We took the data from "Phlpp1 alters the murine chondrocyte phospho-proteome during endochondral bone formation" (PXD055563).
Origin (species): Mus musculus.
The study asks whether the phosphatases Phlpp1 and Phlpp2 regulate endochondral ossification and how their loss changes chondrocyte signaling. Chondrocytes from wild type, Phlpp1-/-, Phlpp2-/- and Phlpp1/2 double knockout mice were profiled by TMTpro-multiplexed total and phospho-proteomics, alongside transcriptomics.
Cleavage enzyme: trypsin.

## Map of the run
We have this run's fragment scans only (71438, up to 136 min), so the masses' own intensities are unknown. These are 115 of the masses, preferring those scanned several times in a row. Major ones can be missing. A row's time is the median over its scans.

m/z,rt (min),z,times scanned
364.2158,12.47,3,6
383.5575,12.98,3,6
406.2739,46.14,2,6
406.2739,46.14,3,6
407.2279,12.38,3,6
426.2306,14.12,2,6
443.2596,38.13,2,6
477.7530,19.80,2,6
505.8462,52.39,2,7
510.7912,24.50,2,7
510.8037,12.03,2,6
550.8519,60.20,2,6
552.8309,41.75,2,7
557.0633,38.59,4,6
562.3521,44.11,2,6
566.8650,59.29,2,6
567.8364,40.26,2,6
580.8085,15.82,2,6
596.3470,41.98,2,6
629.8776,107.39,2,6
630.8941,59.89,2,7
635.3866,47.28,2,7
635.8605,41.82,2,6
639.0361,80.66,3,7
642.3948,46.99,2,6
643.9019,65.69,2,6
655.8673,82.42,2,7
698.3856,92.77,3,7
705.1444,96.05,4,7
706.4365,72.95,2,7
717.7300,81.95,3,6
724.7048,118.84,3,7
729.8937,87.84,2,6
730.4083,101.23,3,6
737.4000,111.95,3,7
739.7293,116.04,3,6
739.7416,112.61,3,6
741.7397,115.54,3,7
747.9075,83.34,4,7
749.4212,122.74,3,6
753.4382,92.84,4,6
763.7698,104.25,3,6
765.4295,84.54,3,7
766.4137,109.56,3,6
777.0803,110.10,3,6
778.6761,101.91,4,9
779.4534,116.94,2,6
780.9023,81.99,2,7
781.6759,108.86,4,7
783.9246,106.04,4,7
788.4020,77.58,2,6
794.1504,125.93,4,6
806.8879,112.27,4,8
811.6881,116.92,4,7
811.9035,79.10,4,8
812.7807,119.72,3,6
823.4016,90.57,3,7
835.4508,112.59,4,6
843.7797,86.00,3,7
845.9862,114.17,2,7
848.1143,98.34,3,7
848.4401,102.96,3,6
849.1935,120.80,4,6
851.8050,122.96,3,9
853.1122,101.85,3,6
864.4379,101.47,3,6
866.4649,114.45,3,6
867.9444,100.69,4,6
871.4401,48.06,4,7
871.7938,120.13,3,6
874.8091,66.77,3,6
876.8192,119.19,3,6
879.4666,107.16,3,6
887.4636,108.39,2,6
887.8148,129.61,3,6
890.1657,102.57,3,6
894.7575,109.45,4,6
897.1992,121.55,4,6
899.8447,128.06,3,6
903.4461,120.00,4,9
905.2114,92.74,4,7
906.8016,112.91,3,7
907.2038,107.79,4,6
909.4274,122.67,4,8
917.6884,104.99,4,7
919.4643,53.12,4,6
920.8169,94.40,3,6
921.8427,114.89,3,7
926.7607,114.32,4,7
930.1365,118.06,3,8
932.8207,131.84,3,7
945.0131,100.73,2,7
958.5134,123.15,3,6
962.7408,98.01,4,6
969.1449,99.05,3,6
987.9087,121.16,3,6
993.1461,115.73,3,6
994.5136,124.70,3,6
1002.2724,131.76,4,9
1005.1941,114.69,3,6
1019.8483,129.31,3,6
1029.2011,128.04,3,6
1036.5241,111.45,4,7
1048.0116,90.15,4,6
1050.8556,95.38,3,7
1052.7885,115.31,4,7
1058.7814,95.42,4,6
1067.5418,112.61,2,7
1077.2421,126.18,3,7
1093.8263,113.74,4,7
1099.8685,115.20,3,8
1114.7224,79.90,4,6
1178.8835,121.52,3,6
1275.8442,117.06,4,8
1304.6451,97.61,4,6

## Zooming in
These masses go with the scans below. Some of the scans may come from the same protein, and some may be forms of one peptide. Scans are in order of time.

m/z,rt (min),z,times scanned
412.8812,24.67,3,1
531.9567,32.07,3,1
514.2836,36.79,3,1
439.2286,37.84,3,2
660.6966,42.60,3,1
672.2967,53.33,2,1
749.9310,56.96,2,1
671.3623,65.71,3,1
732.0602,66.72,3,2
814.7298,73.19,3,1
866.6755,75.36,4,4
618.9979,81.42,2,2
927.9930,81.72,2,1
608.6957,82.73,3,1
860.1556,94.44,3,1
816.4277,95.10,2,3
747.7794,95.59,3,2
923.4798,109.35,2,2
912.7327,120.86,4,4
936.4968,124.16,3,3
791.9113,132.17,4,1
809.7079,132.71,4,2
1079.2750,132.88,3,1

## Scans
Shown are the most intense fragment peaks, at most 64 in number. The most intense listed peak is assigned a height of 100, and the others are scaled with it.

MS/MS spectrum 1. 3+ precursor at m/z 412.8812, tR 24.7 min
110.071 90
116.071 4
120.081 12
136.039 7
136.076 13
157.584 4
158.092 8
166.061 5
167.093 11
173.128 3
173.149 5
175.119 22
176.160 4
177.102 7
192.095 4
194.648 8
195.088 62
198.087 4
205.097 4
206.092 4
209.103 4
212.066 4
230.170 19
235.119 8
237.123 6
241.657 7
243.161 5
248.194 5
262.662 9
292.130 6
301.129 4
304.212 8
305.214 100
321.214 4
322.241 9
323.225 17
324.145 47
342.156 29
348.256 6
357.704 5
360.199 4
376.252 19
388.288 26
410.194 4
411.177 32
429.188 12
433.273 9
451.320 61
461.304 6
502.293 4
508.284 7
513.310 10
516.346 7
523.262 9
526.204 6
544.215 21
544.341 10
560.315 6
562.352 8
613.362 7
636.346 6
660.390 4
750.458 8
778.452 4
Explained peaks: 110.071 is immonium H, 120.081 is immonium F, 167.093 is a2, 177.102 is internal-GF-CO, 195.088 is b2, 205.097 is internal-GF, 206.092 is b4-H2O^2+, 292.130 is internal-GFS, 305.214 is whole tag, 324.145 is b3-H2O, 342.156 is b3, 411.177 is b4-H2O, 429.188 is b4, 451.320 is y1, 526.204 is b5-H2O, 544.215 is b5, 562.352 is y2-NH3
Matches:
* HGFSDNQK[TMTpro] (0.98)

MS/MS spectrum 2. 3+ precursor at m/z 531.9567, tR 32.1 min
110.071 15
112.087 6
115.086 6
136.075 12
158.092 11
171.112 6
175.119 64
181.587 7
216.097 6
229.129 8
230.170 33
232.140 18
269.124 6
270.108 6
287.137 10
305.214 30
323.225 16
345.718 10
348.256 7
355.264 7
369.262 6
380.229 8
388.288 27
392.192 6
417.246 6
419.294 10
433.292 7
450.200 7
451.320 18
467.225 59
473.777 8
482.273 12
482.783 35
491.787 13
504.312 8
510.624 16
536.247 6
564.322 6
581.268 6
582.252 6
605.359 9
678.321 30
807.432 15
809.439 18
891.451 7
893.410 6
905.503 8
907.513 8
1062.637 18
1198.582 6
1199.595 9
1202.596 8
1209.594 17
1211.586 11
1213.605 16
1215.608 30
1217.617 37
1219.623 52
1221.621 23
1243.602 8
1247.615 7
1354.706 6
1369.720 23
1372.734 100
Explained peaks: 112.087 is immonium R-NH3, 136.075 is immonium Y, 158.092 is y1-NH3, 175.119 is y1, 287.137 is y2-NH3, 305.214 is whole tag, 369.262 is b1^2+, 433.292 is b2^2+, 450.200 is y3-NH3, 467.225 is y3, 510.624 is parent-CH4SO^3+, 564.322 is b4^2+, 582.252 is y4
Matches:
* [TMTpro]-K[TMTpro]QM[Oxidation]DYER (0.99)

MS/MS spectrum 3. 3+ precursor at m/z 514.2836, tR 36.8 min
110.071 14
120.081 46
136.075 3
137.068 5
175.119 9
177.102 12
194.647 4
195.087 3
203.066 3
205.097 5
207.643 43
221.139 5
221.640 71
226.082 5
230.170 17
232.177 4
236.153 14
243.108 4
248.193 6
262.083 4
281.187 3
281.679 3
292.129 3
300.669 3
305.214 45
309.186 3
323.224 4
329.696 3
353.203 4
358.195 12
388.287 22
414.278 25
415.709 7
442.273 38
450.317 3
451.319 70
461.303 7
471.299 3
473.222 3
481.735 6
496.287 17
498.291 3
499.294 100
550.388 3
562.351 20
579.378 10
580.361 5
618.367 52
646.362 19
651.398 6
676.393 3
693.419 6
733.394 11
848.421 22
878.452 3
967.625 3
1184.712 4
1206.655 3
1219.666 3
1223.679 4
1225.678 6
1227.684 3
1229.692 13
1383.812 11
Against scan 1, this peptide measures about 304.21 Da heavier. The peaks in common include scan 1's y1. Shifted by that mass: that scan's b2 to 499.294, b3 to 646.362, b4 to 733.394, b5 to 848.421.
Explained peaks: 110.071 is immonium H, 120.081 is immonium F, 177.102 is internal-GF-CO, 203.066 is internal-SD, 205.097 is internal-GF, 221.640 is b1^2+, 243.108 is internal-NQ, 281.679 is y2-NH3^2+, 292.129 is internal-GFS, 305.214 is whole tag, 358.195 is b4-H2O^2+, 414.278 is a1, 415.709 is b5-H2O^2+, 442.273 is b1, 451.319 is y1, 471.299 is a2, 473.222 is b6-NH3^2+, 481.735 is b6^2+, 499.294 is b2, 562.351 is y2-NH3, 579.378 is y2, 618.367 is a3, 646.362 is b3, 676.393 is y3-NH3, 693.419 is y3, 733.394 is b4, 848.421 is b5, 878.452 is y5-NH3
Matches:
* [TMTpro]-HGFSDNQK[TMTpro] (0.99)

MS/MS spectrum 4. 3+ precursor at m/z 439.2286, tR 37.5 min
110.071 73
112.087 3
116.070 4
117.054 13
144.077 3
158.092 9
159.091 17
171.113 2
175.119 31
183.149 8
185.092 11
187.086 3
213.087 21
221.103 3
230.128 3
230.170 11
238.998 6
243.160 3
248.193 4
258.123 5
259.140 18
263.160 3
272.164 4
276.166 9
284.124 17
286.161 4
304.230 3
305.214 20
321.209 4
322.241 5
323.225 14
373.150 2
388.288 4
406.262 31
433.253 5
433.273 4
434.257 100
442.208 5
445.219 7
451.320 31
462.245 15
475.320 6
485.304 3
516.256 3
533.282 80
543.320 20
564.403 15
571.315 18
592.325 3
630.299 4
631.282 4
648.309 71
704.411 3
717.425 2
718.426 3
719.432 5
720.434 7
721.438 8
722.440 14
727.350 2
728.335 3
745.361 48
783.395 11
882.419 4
Explained peaks: 110.071 is immonium H, 112.087 is immonium R-NH3, 158.092 is y1-NH3, 159.091 is immonium W, 175.119 is y1, 185.092 is internal-PD-CO, 213.087 is internal-PD, 230.128 is internal-AW-CO, 258.123 is internal-AW, 259.140 is y2-NH3, 276.166 is y2, 284.124 is internal-PDA, 286.161 is b2^2+, 305.214 is whole tag, 373.150 is internal-DAW, 406.262 is a1, 434.257 is b1, 445.219 is y3-NH3, 462.245 is y3, 516.256 is y4-NH3, 533.282 is y4, 543.320 is a2, 571.315 is b2, 630.299 is y5-H2O, 631.282 is y5-NH3, 648.309 is y5, 727.350 is y6-H2O, 728.335 is y6-NH3, 745.361 is y6, 783.395 is b4, 882.419 is y7
Matches:
* [TMTpro]-EHPDAWTR (0.99)

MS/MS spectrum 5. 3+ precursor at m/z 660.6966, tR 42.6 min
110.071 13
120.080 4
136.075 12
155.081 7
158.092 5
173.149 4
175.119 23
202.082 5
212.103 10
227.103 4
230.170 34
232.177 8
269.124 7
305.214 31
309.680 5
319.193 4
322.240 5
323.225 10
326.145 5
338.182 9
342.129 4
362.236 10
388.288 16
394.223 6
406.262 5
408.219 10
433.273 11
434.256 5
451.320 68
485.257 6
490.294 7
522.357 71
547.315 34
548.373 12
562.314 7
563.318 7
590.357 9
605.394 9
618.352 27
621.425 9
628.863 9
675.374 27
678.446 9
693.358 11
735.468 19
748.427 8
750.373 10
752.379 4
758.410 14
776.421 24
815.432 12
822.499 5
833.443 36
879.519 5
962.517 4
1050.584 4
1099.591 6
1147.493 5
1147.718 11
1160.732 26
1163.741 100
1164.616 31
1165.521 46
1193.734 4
Explained peaks: 155.081 is internal-GP, 202.082 is internal-GGS, 212.103 is internal-GPG, 269.124 is internal-GPGG, 305.214 is whole tag, 326.145 is internal-PGGGG, 362.236 is b1, 433.273 is b2, 451.320 is y1, 490.294 is b3, 522.357 is y2, 547.315 is b4, 590.357 is a5, 618.352 is b5, 621.425 is y3, 675.374 is b6, 678.446 is y4, 735.468 is y5, 748.427 is a7, 758.410 is b7-H2O, 776.421 is b7, 815.432 is b8-H2O, 822.499 is y6, 833.443 is b8, 879.519 is y7, 1050.584 is y10
Matches:
* [TMTpro]-GAGGAGTGPGGGGSGGVAK[TMTpro] (0.99)

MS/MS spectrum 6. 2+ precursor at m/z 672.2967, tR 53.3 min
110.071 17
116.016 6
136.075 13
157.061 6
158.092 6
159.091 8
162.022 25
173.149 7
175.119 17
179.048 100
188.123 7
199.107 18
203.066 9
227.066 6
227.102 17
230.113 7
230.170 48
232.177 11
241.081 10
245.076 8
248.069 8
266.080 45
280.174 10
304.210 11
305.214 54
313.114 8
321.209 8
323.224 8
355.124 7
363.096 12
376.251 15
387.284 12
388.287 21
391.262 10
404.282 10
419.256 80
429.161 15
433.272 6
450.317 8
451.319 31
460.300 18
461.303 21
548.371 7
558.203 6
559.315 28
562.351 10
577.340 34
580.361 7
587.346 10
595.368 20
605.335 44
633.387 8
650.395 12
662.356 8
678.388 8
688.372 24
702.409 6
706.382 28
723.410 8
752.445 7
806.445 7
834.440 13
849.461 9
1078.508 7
Explained peaks: 159.091 is immonium W, 179.048 is y1, 248.069 is y2-H2O, 266.080 is y2, 305.214 is whole tag, 363.096 is y3-H2O, 391.262 is a1, 419.256 is b1, 577.340 is a2, 605.335 is b2, 678.388 is a3, 688.372 is b3-H2O, 706.382 is b3, 806.445 is a4, 834.440 is b4, 1078.508 is b6
Matches:
* [TMTpro]-NWTQEDSC[Carbamidomethyl] (0.99)

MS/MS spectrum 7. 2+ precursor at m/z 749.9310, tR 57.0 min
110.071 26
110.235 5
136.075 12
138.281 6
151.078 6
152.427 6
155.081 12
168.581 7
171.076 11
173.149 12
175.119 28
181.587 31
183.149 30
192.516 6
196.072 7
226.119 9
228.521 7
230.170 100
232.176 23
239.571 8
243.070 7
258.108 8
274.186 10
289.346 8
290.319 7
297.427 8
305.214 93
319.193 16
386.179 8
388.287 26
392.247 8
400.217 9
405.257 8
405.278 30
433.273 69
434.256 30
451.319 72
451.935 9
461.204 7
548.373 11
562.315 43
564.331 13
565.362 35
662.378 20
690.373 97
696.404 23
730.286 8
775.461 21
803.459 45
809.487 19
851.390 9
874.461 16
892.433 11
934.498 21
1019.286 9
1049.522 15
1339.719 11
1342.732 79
Explained peaks: 305.214 is whole tag, 405.278 is a1, 433.273 is b1, 451.319 is y1, 562.315 is b2, 565.362 is y2, 662.378 is a3, 690.373 is b3, 696.404 is y3, 775.461 is a4, 803.459 is b4, 809.487 is y4, 934.498 is b5
Matches:
* [TMTpro]-QEQLMNK[TMTpro] (0.99)

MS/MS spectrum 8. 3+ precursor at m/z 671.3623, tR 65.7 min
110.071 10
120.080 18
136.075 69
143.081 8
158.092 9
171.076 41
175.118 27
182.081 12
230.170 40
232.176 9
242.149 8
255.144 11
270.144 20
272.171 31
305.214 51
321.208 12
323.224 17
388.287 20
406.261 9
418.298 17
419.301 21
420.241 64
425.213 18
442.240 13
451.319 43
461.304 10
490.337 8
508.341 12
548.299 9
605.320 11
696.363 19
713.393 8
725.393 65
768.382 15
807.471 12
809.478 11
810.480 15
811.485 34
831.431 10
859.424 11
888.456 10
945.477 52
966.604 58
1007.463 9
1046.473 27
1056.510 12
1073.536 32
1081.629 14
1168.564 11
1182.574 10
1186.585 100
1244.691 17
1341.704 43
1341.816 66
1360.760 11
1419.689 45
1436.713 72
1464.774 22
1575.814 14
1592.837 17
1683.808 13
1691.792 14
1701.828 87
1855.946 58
Explained peaks: nothing assigned
Matches: no confident match

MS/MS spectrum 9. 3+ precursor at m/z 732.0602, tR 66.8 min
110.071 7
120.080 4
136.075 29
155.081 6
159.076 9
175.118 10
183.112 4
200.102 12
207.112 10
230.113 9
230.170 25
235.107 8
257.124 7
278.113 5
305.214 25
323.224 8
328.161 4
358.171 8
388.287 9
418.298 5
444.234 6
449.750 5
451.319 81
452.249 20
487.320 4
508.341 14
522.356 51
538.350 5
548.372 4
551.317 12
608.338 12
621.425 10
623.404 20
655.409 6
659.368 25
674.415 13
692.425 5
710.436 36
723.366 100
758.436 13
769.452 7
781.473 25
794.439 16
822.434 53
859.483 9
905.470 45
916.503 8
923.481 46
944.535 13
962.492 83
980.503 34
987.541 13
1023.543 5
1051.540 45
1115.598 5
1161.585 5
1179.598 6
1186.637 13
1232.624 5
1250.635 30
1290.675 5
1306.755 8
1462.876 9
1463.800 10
Explained peaks: 136.075 is immonium Y, 159.076 is internal-TG, 200.102 is internal-AQ, 207.112 is internal-AY-CO, 230.113 is internal-TGA, 235.107 is internal-AY, 257.124 is internal-GAQ, 305.214 is whole tag, 328.161 is internal-GAQA, 358.171 is internal-TGAQ, 451.319 is y1, 452.249 is b1, 487.320 is b2-CH4SO, 522.356 is y2, 551.317 is b2, 608.338 is b3, 623.404 is y3, 659.368 is b4-CH4SO, 692.425 is y4-H2O, 710.436 is y4, 723.366 is b4, 758.436 is b5-CH4SO, 781.473 is y5, 794.439 is a5, 822.434 is b5, 859.483 is b6-CH4SO, 905.470 is b6-H2O, 916.503 is b7-CH4SO, 923.481 is b6, 944.535 is y6, 962.492 is b7-H2O, 980.503 is b7, 987.541 is b8-CH4SO, 1023.543 is a8, 1051.540 is b8, 1115.598 is b9-CH4SO, 1161.585 is b9-H2O, 1179.598 is b9, 1186.637 is b10-CH4SO, 1232.624 is b10-H2O, 1250.635 is b10
Matches:
* [TMTpro]-M[Oxidation]VGDVTGAQAYASTAK[TMTpro] (0.99)

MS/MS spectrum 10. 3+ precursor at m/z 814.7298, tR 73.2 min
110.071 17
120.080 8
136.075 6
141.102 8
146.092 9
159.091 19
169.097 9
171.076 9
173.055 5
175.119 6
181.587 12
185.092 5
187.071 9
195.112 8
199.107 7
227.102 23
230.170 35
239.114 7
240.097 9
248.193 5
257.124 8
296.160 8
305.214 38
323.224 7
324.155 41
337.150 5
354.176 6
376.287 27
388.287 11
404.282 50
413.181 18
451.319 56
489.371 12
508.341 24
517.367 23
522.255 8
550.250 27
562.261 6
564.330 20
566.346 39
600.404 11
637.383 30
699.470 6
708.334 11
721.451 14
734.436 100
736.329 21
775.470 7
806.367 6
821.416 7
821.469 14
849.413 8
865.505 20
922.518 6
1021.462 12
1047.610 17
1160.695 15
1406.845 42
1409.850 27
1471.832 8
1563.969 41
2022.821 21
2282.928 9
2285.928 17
Explained peaks: 159.091 is immonium W, 239.114 is b2-H2O, 240.097 is b2-NH3, 257.124 is b2, 305.214 is whole tag, 324.155 is internal-PPE, 337.150 is b3-NH3, 354.176 is b3, 413.181 is internal-PEW, 451.319 is y1, 550.250 is internal-PPEPE, 562.261 is b5-H2O, 566.346 is y2, 637.383 is y3, 734.436 is y4, 736.329 is internal-PPEPEW, 806.367 is b7, 821.469 is y5, 922.518 is y6
Matches:
* QQPPEPEWIGDGEGTSPADK[TMTpro] (0.90)

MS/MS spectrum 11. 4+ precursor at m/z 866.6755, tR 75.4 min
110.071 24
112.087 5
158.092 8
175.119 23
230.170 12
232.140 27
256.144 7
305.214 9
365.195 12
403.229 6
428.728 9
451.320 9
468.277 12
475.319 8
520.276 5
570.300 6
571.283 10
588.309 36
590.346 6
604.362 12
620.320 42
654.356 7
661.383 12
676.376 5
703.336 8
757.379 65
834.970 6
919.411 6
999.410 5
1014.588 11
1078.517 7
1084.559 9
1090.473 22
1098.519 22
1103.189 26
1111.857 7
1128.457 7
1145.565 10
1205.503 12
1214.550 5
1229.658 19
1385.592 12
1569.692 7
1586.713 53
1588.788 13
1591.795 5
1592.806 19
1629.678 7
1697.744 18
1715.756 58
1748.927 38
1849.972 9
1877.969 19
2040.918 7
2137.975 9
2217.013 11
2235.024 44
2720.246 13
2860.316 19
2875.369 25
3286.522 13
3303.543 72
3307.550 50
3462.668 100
Explained peaks: 112.087 is immonium R-NH3, 158.092 is y1-NH3, 175.119 is y1, 232.140 is y2, 305.214 is whole tag, 475.319 is b2, 520.276 is internal-PPPLD, 570.300 is y5-H2O, 571.283 is y5-NH3, 588.309 is y5, 604.362 is b3, 661.383 is b4, 703.336 is y6, 919.411 is y8, 1090.473 is y10, 1205.503 is y11, 1229.658 is b8, 1569.692 is y14-NH3, 1586.713 is y14, 1697.744 is y15-H2O, 1715.756 is y15, 1748.927 is b13, 1849.972 is a14, 1877.969 is b14, 2040.918 is y18, 2137.975 is y19, 2217.013 is y20-H2O, 2235.024 is y20, 2860.316 is y25
Matches:
* [TMTpro]-GLEGPWERPPPLDEPQRDGNSEDQVEGR (0.99)
Looks chimeric with: [TMTpro]-EGEHVIDQGDDGDNFYVIDR, charge 3, m/z 866.41; its peaks: 403.229 is y3, 620.320 is b3, 757.379 is b4, 1084.559 is b7, 1098.519 is y9, 1385.592 is y12

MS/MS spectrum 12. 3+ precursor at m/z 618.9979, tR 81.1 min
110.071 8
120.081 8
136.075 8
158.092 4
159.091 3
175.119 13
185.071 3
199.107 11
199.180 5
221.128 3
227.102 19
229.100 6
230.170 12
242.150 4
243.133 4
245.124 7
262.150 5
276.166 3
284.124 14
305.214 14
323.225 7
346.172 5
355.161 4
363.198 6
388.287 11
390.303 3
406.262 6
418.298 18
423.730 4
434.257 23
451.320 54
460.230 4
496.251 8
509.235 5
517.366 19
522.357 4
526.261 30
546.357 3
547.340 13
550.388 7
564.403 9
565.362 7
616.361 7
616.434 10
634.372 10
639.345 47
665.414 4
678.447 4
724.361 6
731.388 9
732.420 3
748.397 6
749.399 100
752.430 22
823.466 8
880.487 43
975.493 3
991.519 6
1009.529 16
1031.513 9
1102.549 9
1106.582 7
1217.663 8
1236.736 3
Explained peaks: 136.075 is immonium Y, 158.092 is y1-NH3, 175.119 is y1, 199.107 is internal-PE-CO, 227.102 is internal-PE, 242.150 is internal-GAI, 245.124 is y2-NH3, 262.150 is y2, 284.124 is internal-PEG, 305.214 is whole tag, 346.172 is y3-NH3, 355.161 is internal-PEGA, 363.198 is y3, 406.262 is a1, 434.257 is b1, 509.235 is y4-NH3, 526.261 is y4, 547.340 is b2, 616.361 is b3-H2O, 634.372 is b3, 639.345 is y5, 731.388 is b4-H2O, 749.399 is b4, 752.430 is y6, 823.466 is y7, 880.487 is y8, 975.493 is b6, 991.519 is y9-H2O, 1009.529 is y9, 1106.582 is y10
Matches:
* [TMTpro]-ELSDPEGAIIYTSR (0.99)

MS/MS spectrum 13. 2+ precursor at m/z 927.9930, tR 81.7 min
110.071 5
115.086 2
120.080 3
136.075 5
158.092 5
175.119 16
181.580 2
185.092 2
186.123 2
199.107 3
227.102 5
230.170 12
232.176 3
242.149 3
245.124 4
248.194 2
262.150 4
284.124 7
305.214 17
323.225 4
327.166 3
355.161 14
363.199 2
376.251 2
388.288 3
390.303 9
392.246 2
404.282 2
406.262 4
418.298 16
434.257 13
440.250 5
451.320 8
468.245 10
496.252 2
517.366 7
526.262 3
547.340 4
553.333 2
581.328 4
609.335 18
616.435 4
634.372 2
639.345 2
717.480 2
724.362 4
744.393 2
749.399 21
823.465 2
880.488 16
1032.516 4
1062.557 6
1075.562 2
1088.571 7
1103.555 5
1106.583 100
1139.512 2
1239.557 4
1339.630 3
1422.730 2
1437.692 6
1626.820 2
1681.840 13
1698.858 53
Same neutral mass as scan 12, at another charge. Recurring here: scan 12's y1, y2, y3, y4, y5, y7, y8 and y10.
Explained peaks: 136.075 is immonium Y, 158.092 is y1-NH3, 175.119 is y1, 199.107 is internal-PE-CO, 227.102 is internal-PE, 242.149 is internal-GAI, 245.124 is y2-NH3, 262.150 is y2, 284.124 is internal-PEG, 305.214 is whole tag, 355.161 is internal-PEGA, 363.199 is y3, 406.262 is a1, 434.257 is b1, 468.245 is internal-PEGAI, 526.262 is y4, 547.340 is b2, 581.328 is internal-PEGAII, 634.372 is b3, 639.345 is y5, 749.399 is b4, 823.465 is y7, 880.488 is y8, 1032.516 is b7, 1075.562 is a8, 1088.571 is y10-H2O, 1103.555 is b8, 1106.583 is y10
Matches:
* [TMTpro]-ELSDPEGAIIYTSR (0.99)

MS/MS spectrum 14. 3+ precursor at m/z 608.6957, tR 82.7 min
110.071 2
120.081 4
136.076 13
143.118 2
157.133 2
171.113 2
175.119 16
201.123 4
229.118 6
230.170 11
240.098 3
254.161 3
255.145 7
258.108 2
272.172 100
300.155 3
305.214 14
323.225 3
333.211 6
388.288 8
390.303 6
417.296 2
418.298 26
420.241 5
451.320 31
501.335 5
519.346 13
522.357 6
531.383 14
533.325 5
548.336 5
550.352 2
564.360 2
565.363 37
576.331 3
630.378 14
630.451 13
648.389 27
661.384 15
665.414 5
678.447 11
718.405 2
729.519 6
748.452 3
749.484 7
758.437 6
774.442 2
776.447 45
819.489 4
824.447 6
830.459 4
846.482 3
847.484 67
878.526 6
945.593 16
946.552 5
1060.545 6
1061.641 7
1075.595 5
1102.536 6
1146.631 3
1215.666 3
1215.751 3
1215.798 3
Explained peaks: 143.118 is internal-AV-CO, 171.113 is internal-AV, 201.123 is internal-VE-CO, 229.118 is internal-VE, 240.098 is internal-EQ-H2O, 258.108 is internal-EQ, 300.155 is internal-AVE, 305.214 is whole tag, 390.303 is a1, 418.298 is b1, 451.320 is y1, 501.335 is b2-H2O, 519.346 is b2, 548.336 is y2-NH3, 565.363 is y2, 630.378 is b3-H2O, 648.389 is b3, 678.447 is y3, 748.452 is a4, 749.484 is y4, 758.437 is b4-H2O, 776.447 is b4, 819.489 is a5, 830.459 is b5-NH3, 847.484 is b5, 878.526 is y5, 946.552 is b6, 1075.595 is b7, 1146.631 is b8
Matches:
* [TMTpro]-LTEQAVEAINK[TMTpro] (0.99)

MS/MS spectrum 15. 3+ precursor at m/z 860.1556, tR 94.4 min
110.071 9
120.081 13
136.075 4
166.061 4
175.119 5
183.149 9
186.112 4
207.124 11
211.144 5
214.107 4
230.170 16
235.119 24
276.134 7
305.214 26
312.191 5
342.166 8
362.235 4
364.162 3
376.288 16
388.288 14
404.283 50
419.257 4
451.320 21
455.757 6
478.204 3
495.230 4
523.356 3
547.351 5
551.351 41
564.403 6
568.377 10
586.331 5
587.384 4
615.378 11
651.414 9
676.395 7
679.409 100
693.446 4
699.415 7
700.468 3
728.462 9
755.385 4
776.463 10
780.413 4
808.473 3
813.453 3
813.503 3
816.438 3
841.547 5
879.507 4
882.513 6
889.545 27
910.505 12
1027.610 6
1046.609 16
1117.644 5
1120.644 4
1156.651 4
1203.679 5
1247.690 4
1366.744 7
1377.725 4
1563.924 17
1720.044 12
Explained peaks: 110.071 is immonium H, 120.081 is immonium F, 136.075 is immonium Y, 183.149 is internal-PL-CO, 207.124 is internal-PH-CO, 211.144 is internal-PL, 235.119 is internal-PH, 276.134 is internal-FQ, 305.214 is whole tag, 312.191 is internal-PLT, 364.162 is internal-PHE, 376.288 is a1, 404.283 is b1, 478.204 is internal-PHEN, 523.356 is a2, 547.351 is internal-NK[TMTpro], 551.351 is b2, 651.414 is a3, 676.395 is internal-ENK[TMTpro], 679.409 is b3, 776.463 is b4, 780.413 is y7, 813.453 is internal-HENK[TMTpro], 889.545 is b5, 910.505 is internal-PHENK[TMTpro], 1046.609 is b13-H2O^2+, 1366.744 is b9
Matches:
* [TMTpro]-VFQPLPHENK[TMTpro]PLTLSSY (0.90)

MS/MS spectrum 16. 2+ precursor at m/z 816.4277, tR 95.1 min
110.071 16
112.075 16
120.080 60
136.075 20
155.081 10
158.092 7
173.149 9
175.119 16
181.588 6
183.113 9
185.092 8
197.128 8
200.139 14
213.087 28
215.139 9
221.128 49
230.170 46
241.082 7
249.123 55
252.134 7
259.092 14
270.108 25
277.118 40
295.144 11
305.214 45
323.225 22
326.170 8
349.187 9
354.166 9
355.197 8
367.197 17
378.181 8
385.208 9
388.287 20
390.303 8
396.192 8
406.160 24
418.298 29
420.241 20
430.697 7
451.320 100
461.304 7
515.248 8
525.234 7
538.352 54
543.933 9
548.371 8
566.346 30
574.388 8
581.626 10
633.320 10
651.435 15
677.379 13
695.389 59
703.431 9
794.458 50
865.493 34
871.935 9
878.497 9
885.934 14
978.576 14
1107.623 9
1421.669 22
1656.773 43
Explained peaks: 120.080 is immonium F, 221.128 is a2, 249.123 is b2, 305.214 is whole tag, 378.181 is b3-H2O, 396.192 is b3, 406.160 is internal-FEE, 451.320 is y1, 525.234 is b4, 566.346 is y2, 677.379 is y3-H2O, 695.389 is y3, 794.458 is y4, 865.493 is y5, 978.576 is y6, 1107.623 is y7
Matches:
* TFFEELAVEDK[TMTpro] (0.99)

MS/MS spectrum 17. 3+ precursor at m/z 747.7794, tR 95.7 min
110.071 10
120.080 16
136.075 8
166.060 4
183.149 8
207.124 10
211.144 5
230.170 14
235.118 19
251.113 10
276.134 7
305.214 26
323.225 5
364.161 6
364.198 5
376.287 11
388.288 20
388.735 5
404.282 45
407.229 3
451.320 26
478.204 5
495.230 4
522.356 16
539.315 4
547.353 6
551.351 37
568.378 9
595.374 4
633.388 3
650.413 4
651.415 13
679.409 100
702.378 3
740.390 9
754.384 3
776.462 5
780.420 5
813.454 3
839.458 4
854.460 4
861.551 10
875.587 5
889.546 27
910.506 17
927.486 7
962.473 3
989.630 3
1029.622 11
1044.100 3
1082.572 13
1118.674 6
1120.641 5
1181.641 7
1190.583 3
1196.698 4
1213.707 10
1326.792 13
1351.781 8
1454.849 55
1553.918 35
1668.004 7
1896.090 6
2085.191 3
Against scan 15, the neutral mass is about 337.13 Da lighter. Shared peaks include scan 15's b1, b2, b3, b4 and b5.
Explained peaks: 110.071 is immonium H, 120.080 is immonium F, 305.214 is whole tag, 364.161 is internal-PHE, 376.287 is a1, 404.282 is b1, 478.204 is internal-PHEN, 551.351 is b2, 651.415 is a3, 679.409 is b3, 776.462 is b4, 813.454 is internal-HENK[TMTpro], 861.551 is a5, 875.587 is y5, 889.546 is b5, 910.506 is internal-PHENK[TMTpro], 989.630 is y6, 1118.674 is y7, 1896.090 is b11
Matches:
* [TMTpro]-VFQPLPHENK[TMTpro]PLTL (0.99)

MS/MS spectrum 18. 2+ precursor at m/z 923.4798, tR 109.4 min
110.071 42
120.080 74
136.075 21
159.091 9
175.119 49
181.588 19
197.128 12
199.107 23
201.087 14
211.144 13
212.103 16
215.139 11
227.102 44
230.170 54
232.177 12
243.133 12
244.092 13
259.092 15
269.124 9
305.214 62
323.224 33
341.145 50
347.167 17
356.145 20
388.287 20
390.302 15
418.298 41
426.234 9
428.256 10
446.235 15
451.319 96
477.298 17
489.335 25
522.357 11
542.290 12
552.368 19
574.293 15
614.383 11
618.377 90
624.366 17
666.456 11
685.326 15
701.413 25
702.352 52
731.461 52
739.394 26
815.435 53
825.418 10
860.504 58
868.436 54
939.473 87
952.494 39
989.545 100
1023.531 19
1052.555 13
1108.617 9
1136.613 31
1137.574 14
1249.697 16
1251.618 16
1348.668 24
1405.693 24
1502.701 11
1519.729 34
Explained peaks: nothing assigned
Matches: unassigned

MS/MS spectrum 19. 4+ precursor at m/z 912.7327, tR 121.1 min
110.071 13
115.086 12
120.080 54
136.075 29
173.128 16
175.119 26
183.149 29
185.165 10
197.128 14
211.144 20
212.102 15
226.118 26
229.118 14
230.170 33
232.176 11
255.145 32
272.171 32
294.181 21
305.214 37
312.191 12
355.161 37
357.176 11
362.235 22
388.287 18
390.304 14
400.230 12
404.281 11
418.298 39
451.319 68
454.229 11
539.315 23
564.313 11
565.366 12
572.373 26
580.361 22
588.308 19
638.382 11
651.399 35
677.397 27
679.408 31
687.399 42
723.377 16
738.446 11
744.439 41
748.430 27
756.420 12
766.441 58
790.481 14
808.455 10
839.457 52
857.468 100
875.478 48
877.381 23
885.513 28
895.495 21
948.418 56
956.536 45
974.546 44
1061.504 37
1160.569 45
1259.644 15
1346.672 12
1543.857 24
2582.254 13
Explained peaks: nothing assigned
Matches: no confident match

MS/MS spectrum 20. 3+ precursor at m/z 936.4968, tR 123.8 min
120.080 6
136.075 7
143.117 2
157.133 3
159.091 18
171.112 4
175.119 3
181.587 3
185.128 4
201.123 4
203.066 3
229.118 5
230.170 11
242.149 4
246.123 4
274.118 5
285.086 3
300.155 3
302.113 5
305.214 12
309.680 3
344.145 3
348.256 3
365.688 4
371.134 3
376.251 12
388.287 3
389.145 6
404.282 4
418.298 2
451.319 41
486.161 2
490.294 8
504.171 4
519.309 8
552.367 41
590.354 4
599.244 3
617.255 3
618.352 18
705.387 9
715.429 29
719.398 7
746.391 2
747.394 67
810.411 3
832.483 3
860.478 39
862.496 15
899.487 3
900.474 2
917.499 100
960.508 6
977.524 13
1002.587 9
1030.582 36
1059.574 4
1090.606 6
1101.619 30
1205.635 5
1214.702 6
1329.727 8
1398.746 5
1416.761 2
Explained peaks: 120.080 is immonium F, 136.075 is immonium Y, 143.117 is internal-LG-CO, 157.133 is internal-LA-CO, 159.091 is immonium W, 171.112 is internal-LG, 185.128 is internal-LA, 201.123 is internal-LD-CO, 203.066 is internal-DS, 229.118 is internal-LD, 242.149 is internal-GLA, 246.123 is internal-SW-CO, 274.118 is internal-SW, 300.155 is internal-ELG, 302.113 is internal-WD, 305.214 is whole tag, 344.145 is internal-DLD, 348.256 is a1, 371.134 is internal-DSW-H2O, 376.251 is b1, 389.145 is internal-DSW, 451.319 is y1, 490.294 is b2, 504.171 is internal-DSWD, 552.367 is y2, 590.354 is a3, 618.352 is b3, 715.429 is y3, 719.398 is a4, 747.394 is b4, 832.483 is a5, 860.478 is b5, 862.496 is y4, 899.487 is b6-H2O, 900.474 is b6-NH3, 917.499 is b6, 977.524 is y5, 1002.587 is a7, 1030.582 is b7, 1090.606 is y6, 1101.619 is b8, 1205.635 is y7, 1214.702 is b9, 1329.727 is b10, 1398.746 is b11-H2O, 1416.761 is b11
Matches:
* [TMTpro]-ANQELGLALDSWDLDFYTK[TMTpro] (0.99)

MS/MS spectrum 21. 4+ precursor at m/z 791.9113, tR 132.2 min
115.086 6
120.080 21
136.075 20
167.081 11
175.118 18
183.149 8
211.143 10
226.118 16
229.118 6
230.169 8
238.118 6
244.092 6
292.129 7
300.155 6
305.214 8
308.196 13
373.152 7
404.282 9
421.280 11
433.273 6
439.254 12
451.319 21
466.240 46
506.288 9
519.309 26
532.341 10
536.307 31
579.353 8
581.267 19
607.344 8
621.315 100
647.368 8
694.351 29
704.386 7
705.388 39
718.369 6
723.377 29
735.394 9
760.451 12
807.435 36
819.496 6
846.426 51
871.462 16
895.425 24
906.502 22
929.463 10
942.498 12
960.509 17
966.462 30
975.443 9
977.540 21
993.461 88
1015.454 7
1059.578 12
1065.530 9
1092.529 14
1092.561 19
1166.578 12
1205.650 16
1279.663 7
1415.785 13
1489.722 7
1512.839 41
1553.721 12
Explained peaks: 120.080 is immonium F, 136.075 is immonium Y, 175.118 is y1, 183.149 is internal-PL-CO, 211.143 is internal-PL, 226.118 is internal-PQ, 229.118 is internal-LD, 244.092 is internal-EN, 292.129 is internal-YQ, 300.155 is internal-VAE, 305.214 is whole tag, 308.196 is internal-PPL, 373.152 is internal-PQM[Oxidation], 421.280 is internal-PPLL, 439.254 is internal-PLLD, 466.240 is y3, 506.288 is b2, 536.307 is internal-PPLLD, 581.267 is y4, 607.344 is internal-PPLLDA, 621.315 is b3, 694.351 is y5, 718.369 is b4, 807.435 is y6, 846.426 is b5, 906.502 is y7, 929.463 is b6-CH4SO, 960.509 is y8-NH3, 975.443 is b6-H2O, 977.540 is y8, 993.461 is b6, 1092.529 is b7, 1092.561 is y9, 1205.650 is y10, 1415.785 is y12, 1489.722 is b11-CH4SO, 1512.839 is y13, 1553.721 is b11
Matches:
* [TMTpro]-SNDPQM[Oxidation]VAENFVPPLLDAVLIDYQR (0.99)

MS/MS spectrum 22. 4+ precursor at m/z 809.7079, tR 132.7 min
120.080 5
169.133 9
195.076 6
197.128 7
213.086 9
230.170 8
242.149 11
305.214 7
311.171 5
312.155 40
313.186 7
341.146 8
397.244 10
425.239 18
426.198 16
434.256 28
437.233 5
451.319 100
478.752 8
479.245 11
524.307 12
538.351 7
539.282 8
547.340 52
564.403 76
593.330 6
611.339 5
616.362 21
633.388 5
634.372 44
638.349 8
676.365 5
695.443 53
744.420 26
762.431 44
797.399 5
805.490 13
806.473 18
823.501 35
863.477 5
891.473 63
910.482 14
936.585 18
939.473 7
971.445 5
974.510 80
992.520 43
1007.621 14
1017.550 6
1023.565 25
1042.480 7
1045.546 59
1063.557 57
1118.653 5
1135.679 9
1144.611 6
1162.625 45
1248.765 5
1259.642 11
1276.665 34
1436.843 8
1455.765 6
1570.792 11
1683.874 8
Explained peaks: 169.133 is internal-PV-CO, 197.128 is internal-PV, 242.149 is internal-LQ, 305.214 is whole tag, 311.171 is internal-VNP, 312.155 is internal-PVD, 313.186 is internal-LQA, 425.239 is internal-PVDI, 426.198 is internal-NPVD, 434.256 is b1, 451.319 is y1, 524.307 is internal-PVDIV, 547.340 is b2, 564.403 is y2, 611.339 is internal-PVDIVS, 616.362 is b3-H2O, 634.372 is b3, 695.443 is y3, 744.420 is b4-H2O, 762.431 is b4, 805.490 is y4-H2O, 806.473 is y4-NH3, 823.501 is y4, 863.477 is a5, 891.473 is b5, 936.585 is y5, 974.510 is b6-H2O, 992.520 is b6, 1007.621 is y6, 1045.546 is b7-H2O, 1063.557 is b7, 1118.653 is y7-NH3, 1135.679 is y7, 1144.611 is b8-H2O, 1162.625 is b8, 1248.765 is y8, 1259.642 is b9-NH3, 1276.665 is b9, 1436.843 is y10, 1455.765 is b11-NH3, 1570.792 is b12-NH3, 1683.874 is b13-NH3
Matches:
* [TMTpro]-EISQETAVNPVDIVSTLQALQMLK[TMTpro] (0.99)

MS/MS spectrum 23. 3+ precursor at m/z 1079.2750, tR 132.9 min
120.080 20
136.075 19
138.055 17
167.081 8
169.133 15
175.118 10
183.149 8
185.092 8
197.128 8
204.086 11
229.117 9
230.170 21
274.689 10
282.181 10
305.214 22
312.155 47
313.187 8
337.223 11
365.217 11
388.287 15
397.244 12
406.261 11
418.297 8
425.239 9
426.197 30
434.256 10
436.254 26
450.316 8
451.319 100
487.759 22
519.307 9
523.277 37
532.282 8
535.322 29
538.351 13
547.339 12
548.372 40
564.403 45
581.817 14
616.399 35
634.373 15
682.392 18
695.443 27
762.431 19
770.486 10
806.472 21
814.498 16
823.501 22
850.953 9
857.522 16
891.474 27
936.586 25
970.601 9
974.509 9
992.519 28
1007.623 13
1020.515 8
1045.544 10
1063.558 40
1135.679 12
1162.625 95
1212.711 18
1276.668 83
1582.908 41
The same neutral mass as scan 22, in a different charge state and at about the same time. The peaks in common include scan 22's b9, y1, y2, y3, y4, y5, y6 and y7.
Explained peaks: 169.133 is internal-PV-CO, 197.128 is internal-PV, 229.117 is internal-DI, 305.214 is whole tag, 312.155 is internal-PVD, 313.187 is internal-LQA, 406.261 is a1, 425.239 is internal-PVDI, 426.197 is internal-NPVD, 434.256 is b1, 451.319 is y1, 547.339 is b2, 564.403 is y2, 634.373 is b3, 695.443 is y3, 762.431 is b4, 806.472 is y4-NH3, 823.501 is y4, 891.474 is b5, 936.586 is y5, 974.509 is b6-H2O, 992.519 is b6, 1007.623 is y6, 1045.544 is b7-H2O, 1063.558 is b7, 1135.679 is y7, 1162.625 is b8, 1276.668 is b9
Matches:
* [TMTpro]-EISQETAVNPVDIVSTLQALQMLK[TMTpro] (0.99)

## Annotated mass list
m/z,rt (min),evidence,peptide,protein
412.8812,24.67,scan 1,HGFSDNQK[TMTpro],Pcnp
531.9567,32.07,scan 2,[TMTpro]-K[TMTpro]QM[Oxidation]DYER,Abcf1
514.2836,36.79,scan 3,[TMTpro]-HGFSDNQK[TMTpro],Pcnp
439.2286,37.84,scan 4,[TMTpro]-EHPDAWTR,Xpo1
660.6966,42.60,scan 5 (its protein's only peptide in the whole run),[TMTpro]-GAGGAGTGPGGGGSGGVAK[TMTpro],Shf (rests on one peptide)
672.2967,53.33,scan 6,[TMTpro]-NWTQEDSC[Carbamidomethyl],Pfas
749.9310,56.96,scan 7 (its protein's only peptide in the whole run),[TMTpro]-QEQLMNK[TMTpro],Mrps15 (rests on one peptide)
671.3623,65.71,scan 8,no label,-
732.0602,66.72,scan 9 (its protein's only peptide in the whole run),[TMTpro]-M[Oxidation]VGDVTGAQAYASTAK[TMTpro],Ifitm3 (rests on one peptide)
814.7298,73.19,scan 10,QQPPEPEWIGDGEGTSPADK[TMTpro],Abcf1
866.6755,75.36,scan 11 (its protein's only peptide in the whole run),[TMTpro]-GLEGPWERPPPLDEPQRDGNSEDQVEGR,Ppp1r1b (rests on one peptide)
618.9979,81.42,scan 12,[TMTpro]-ELSDPEGAIIYTSR,Pfas
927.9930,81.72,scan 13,[TMTpro]-ELSDPEGAIIYTSR,Pfas
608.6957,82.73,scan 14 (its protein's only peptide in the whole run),[TMTpro]-LTEQAVEAINK[TMTpro],Cpped1 (rests on one peptide)
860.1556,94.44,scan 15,[TMTpro]-VFQPLPHENK[TMTpro]PLTLSSY,Cstb
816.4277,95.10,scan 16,TFFEELAVEDK[TMTpro],Abcf1
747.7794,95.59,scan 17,[TMTpro]-VFQPLPHENK[TMTpro]PLTL,Cstb
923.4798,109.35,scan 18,no label,-
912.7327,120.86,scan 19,no label,-
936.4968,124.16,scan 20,[TMTpro]-ANQELGLALDSWDLDFYTK[TMTpro],Pfas
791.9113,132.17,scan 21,[TMTpro]-SNDPQM[Oxidation]VAENFVPPLLDAVLIDYQR,Xpo1
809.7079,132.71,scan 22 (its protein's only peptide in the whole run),[TMTpro]-EISQETAVNPVDIVSTLQALQMLK[TMTpro],Kat7 (rests on one peptide)
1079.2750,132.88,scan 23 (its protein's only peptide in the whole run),[TMTpro]-EISQETAVNPVDIVSTLQALQMLK[TMTpro],Kat7 (rests on one peptide)

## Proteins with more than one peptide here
- Scans 2, 10 and 16: 3 peptides of ATP-binding cassette sub-family F member 1 (Abcf1, Q6P542). These scans cover residues 7-26, 40-50 and 255-261 of its 837 residues.
- Scans 4 and 21: 2 peptides of Exportin-1 (Xpo1, Q6P5F9). These scans cover residues 55-62 and 766-790 of its 1071 residues.
- Scans 6, 12, 13 and 20: 3 peptides of Phosphoribosylformylglycinamidine synthase (Pfas, Q5SUR0). These scans cover residues 187-205, 528-541 and 1330-1337 of its 1337 residues.
- Scans 15 and 17: 2 peptides of Cystatin-B (Cstb, Q62426). These scans cover residues 69-85 of its 98 residues.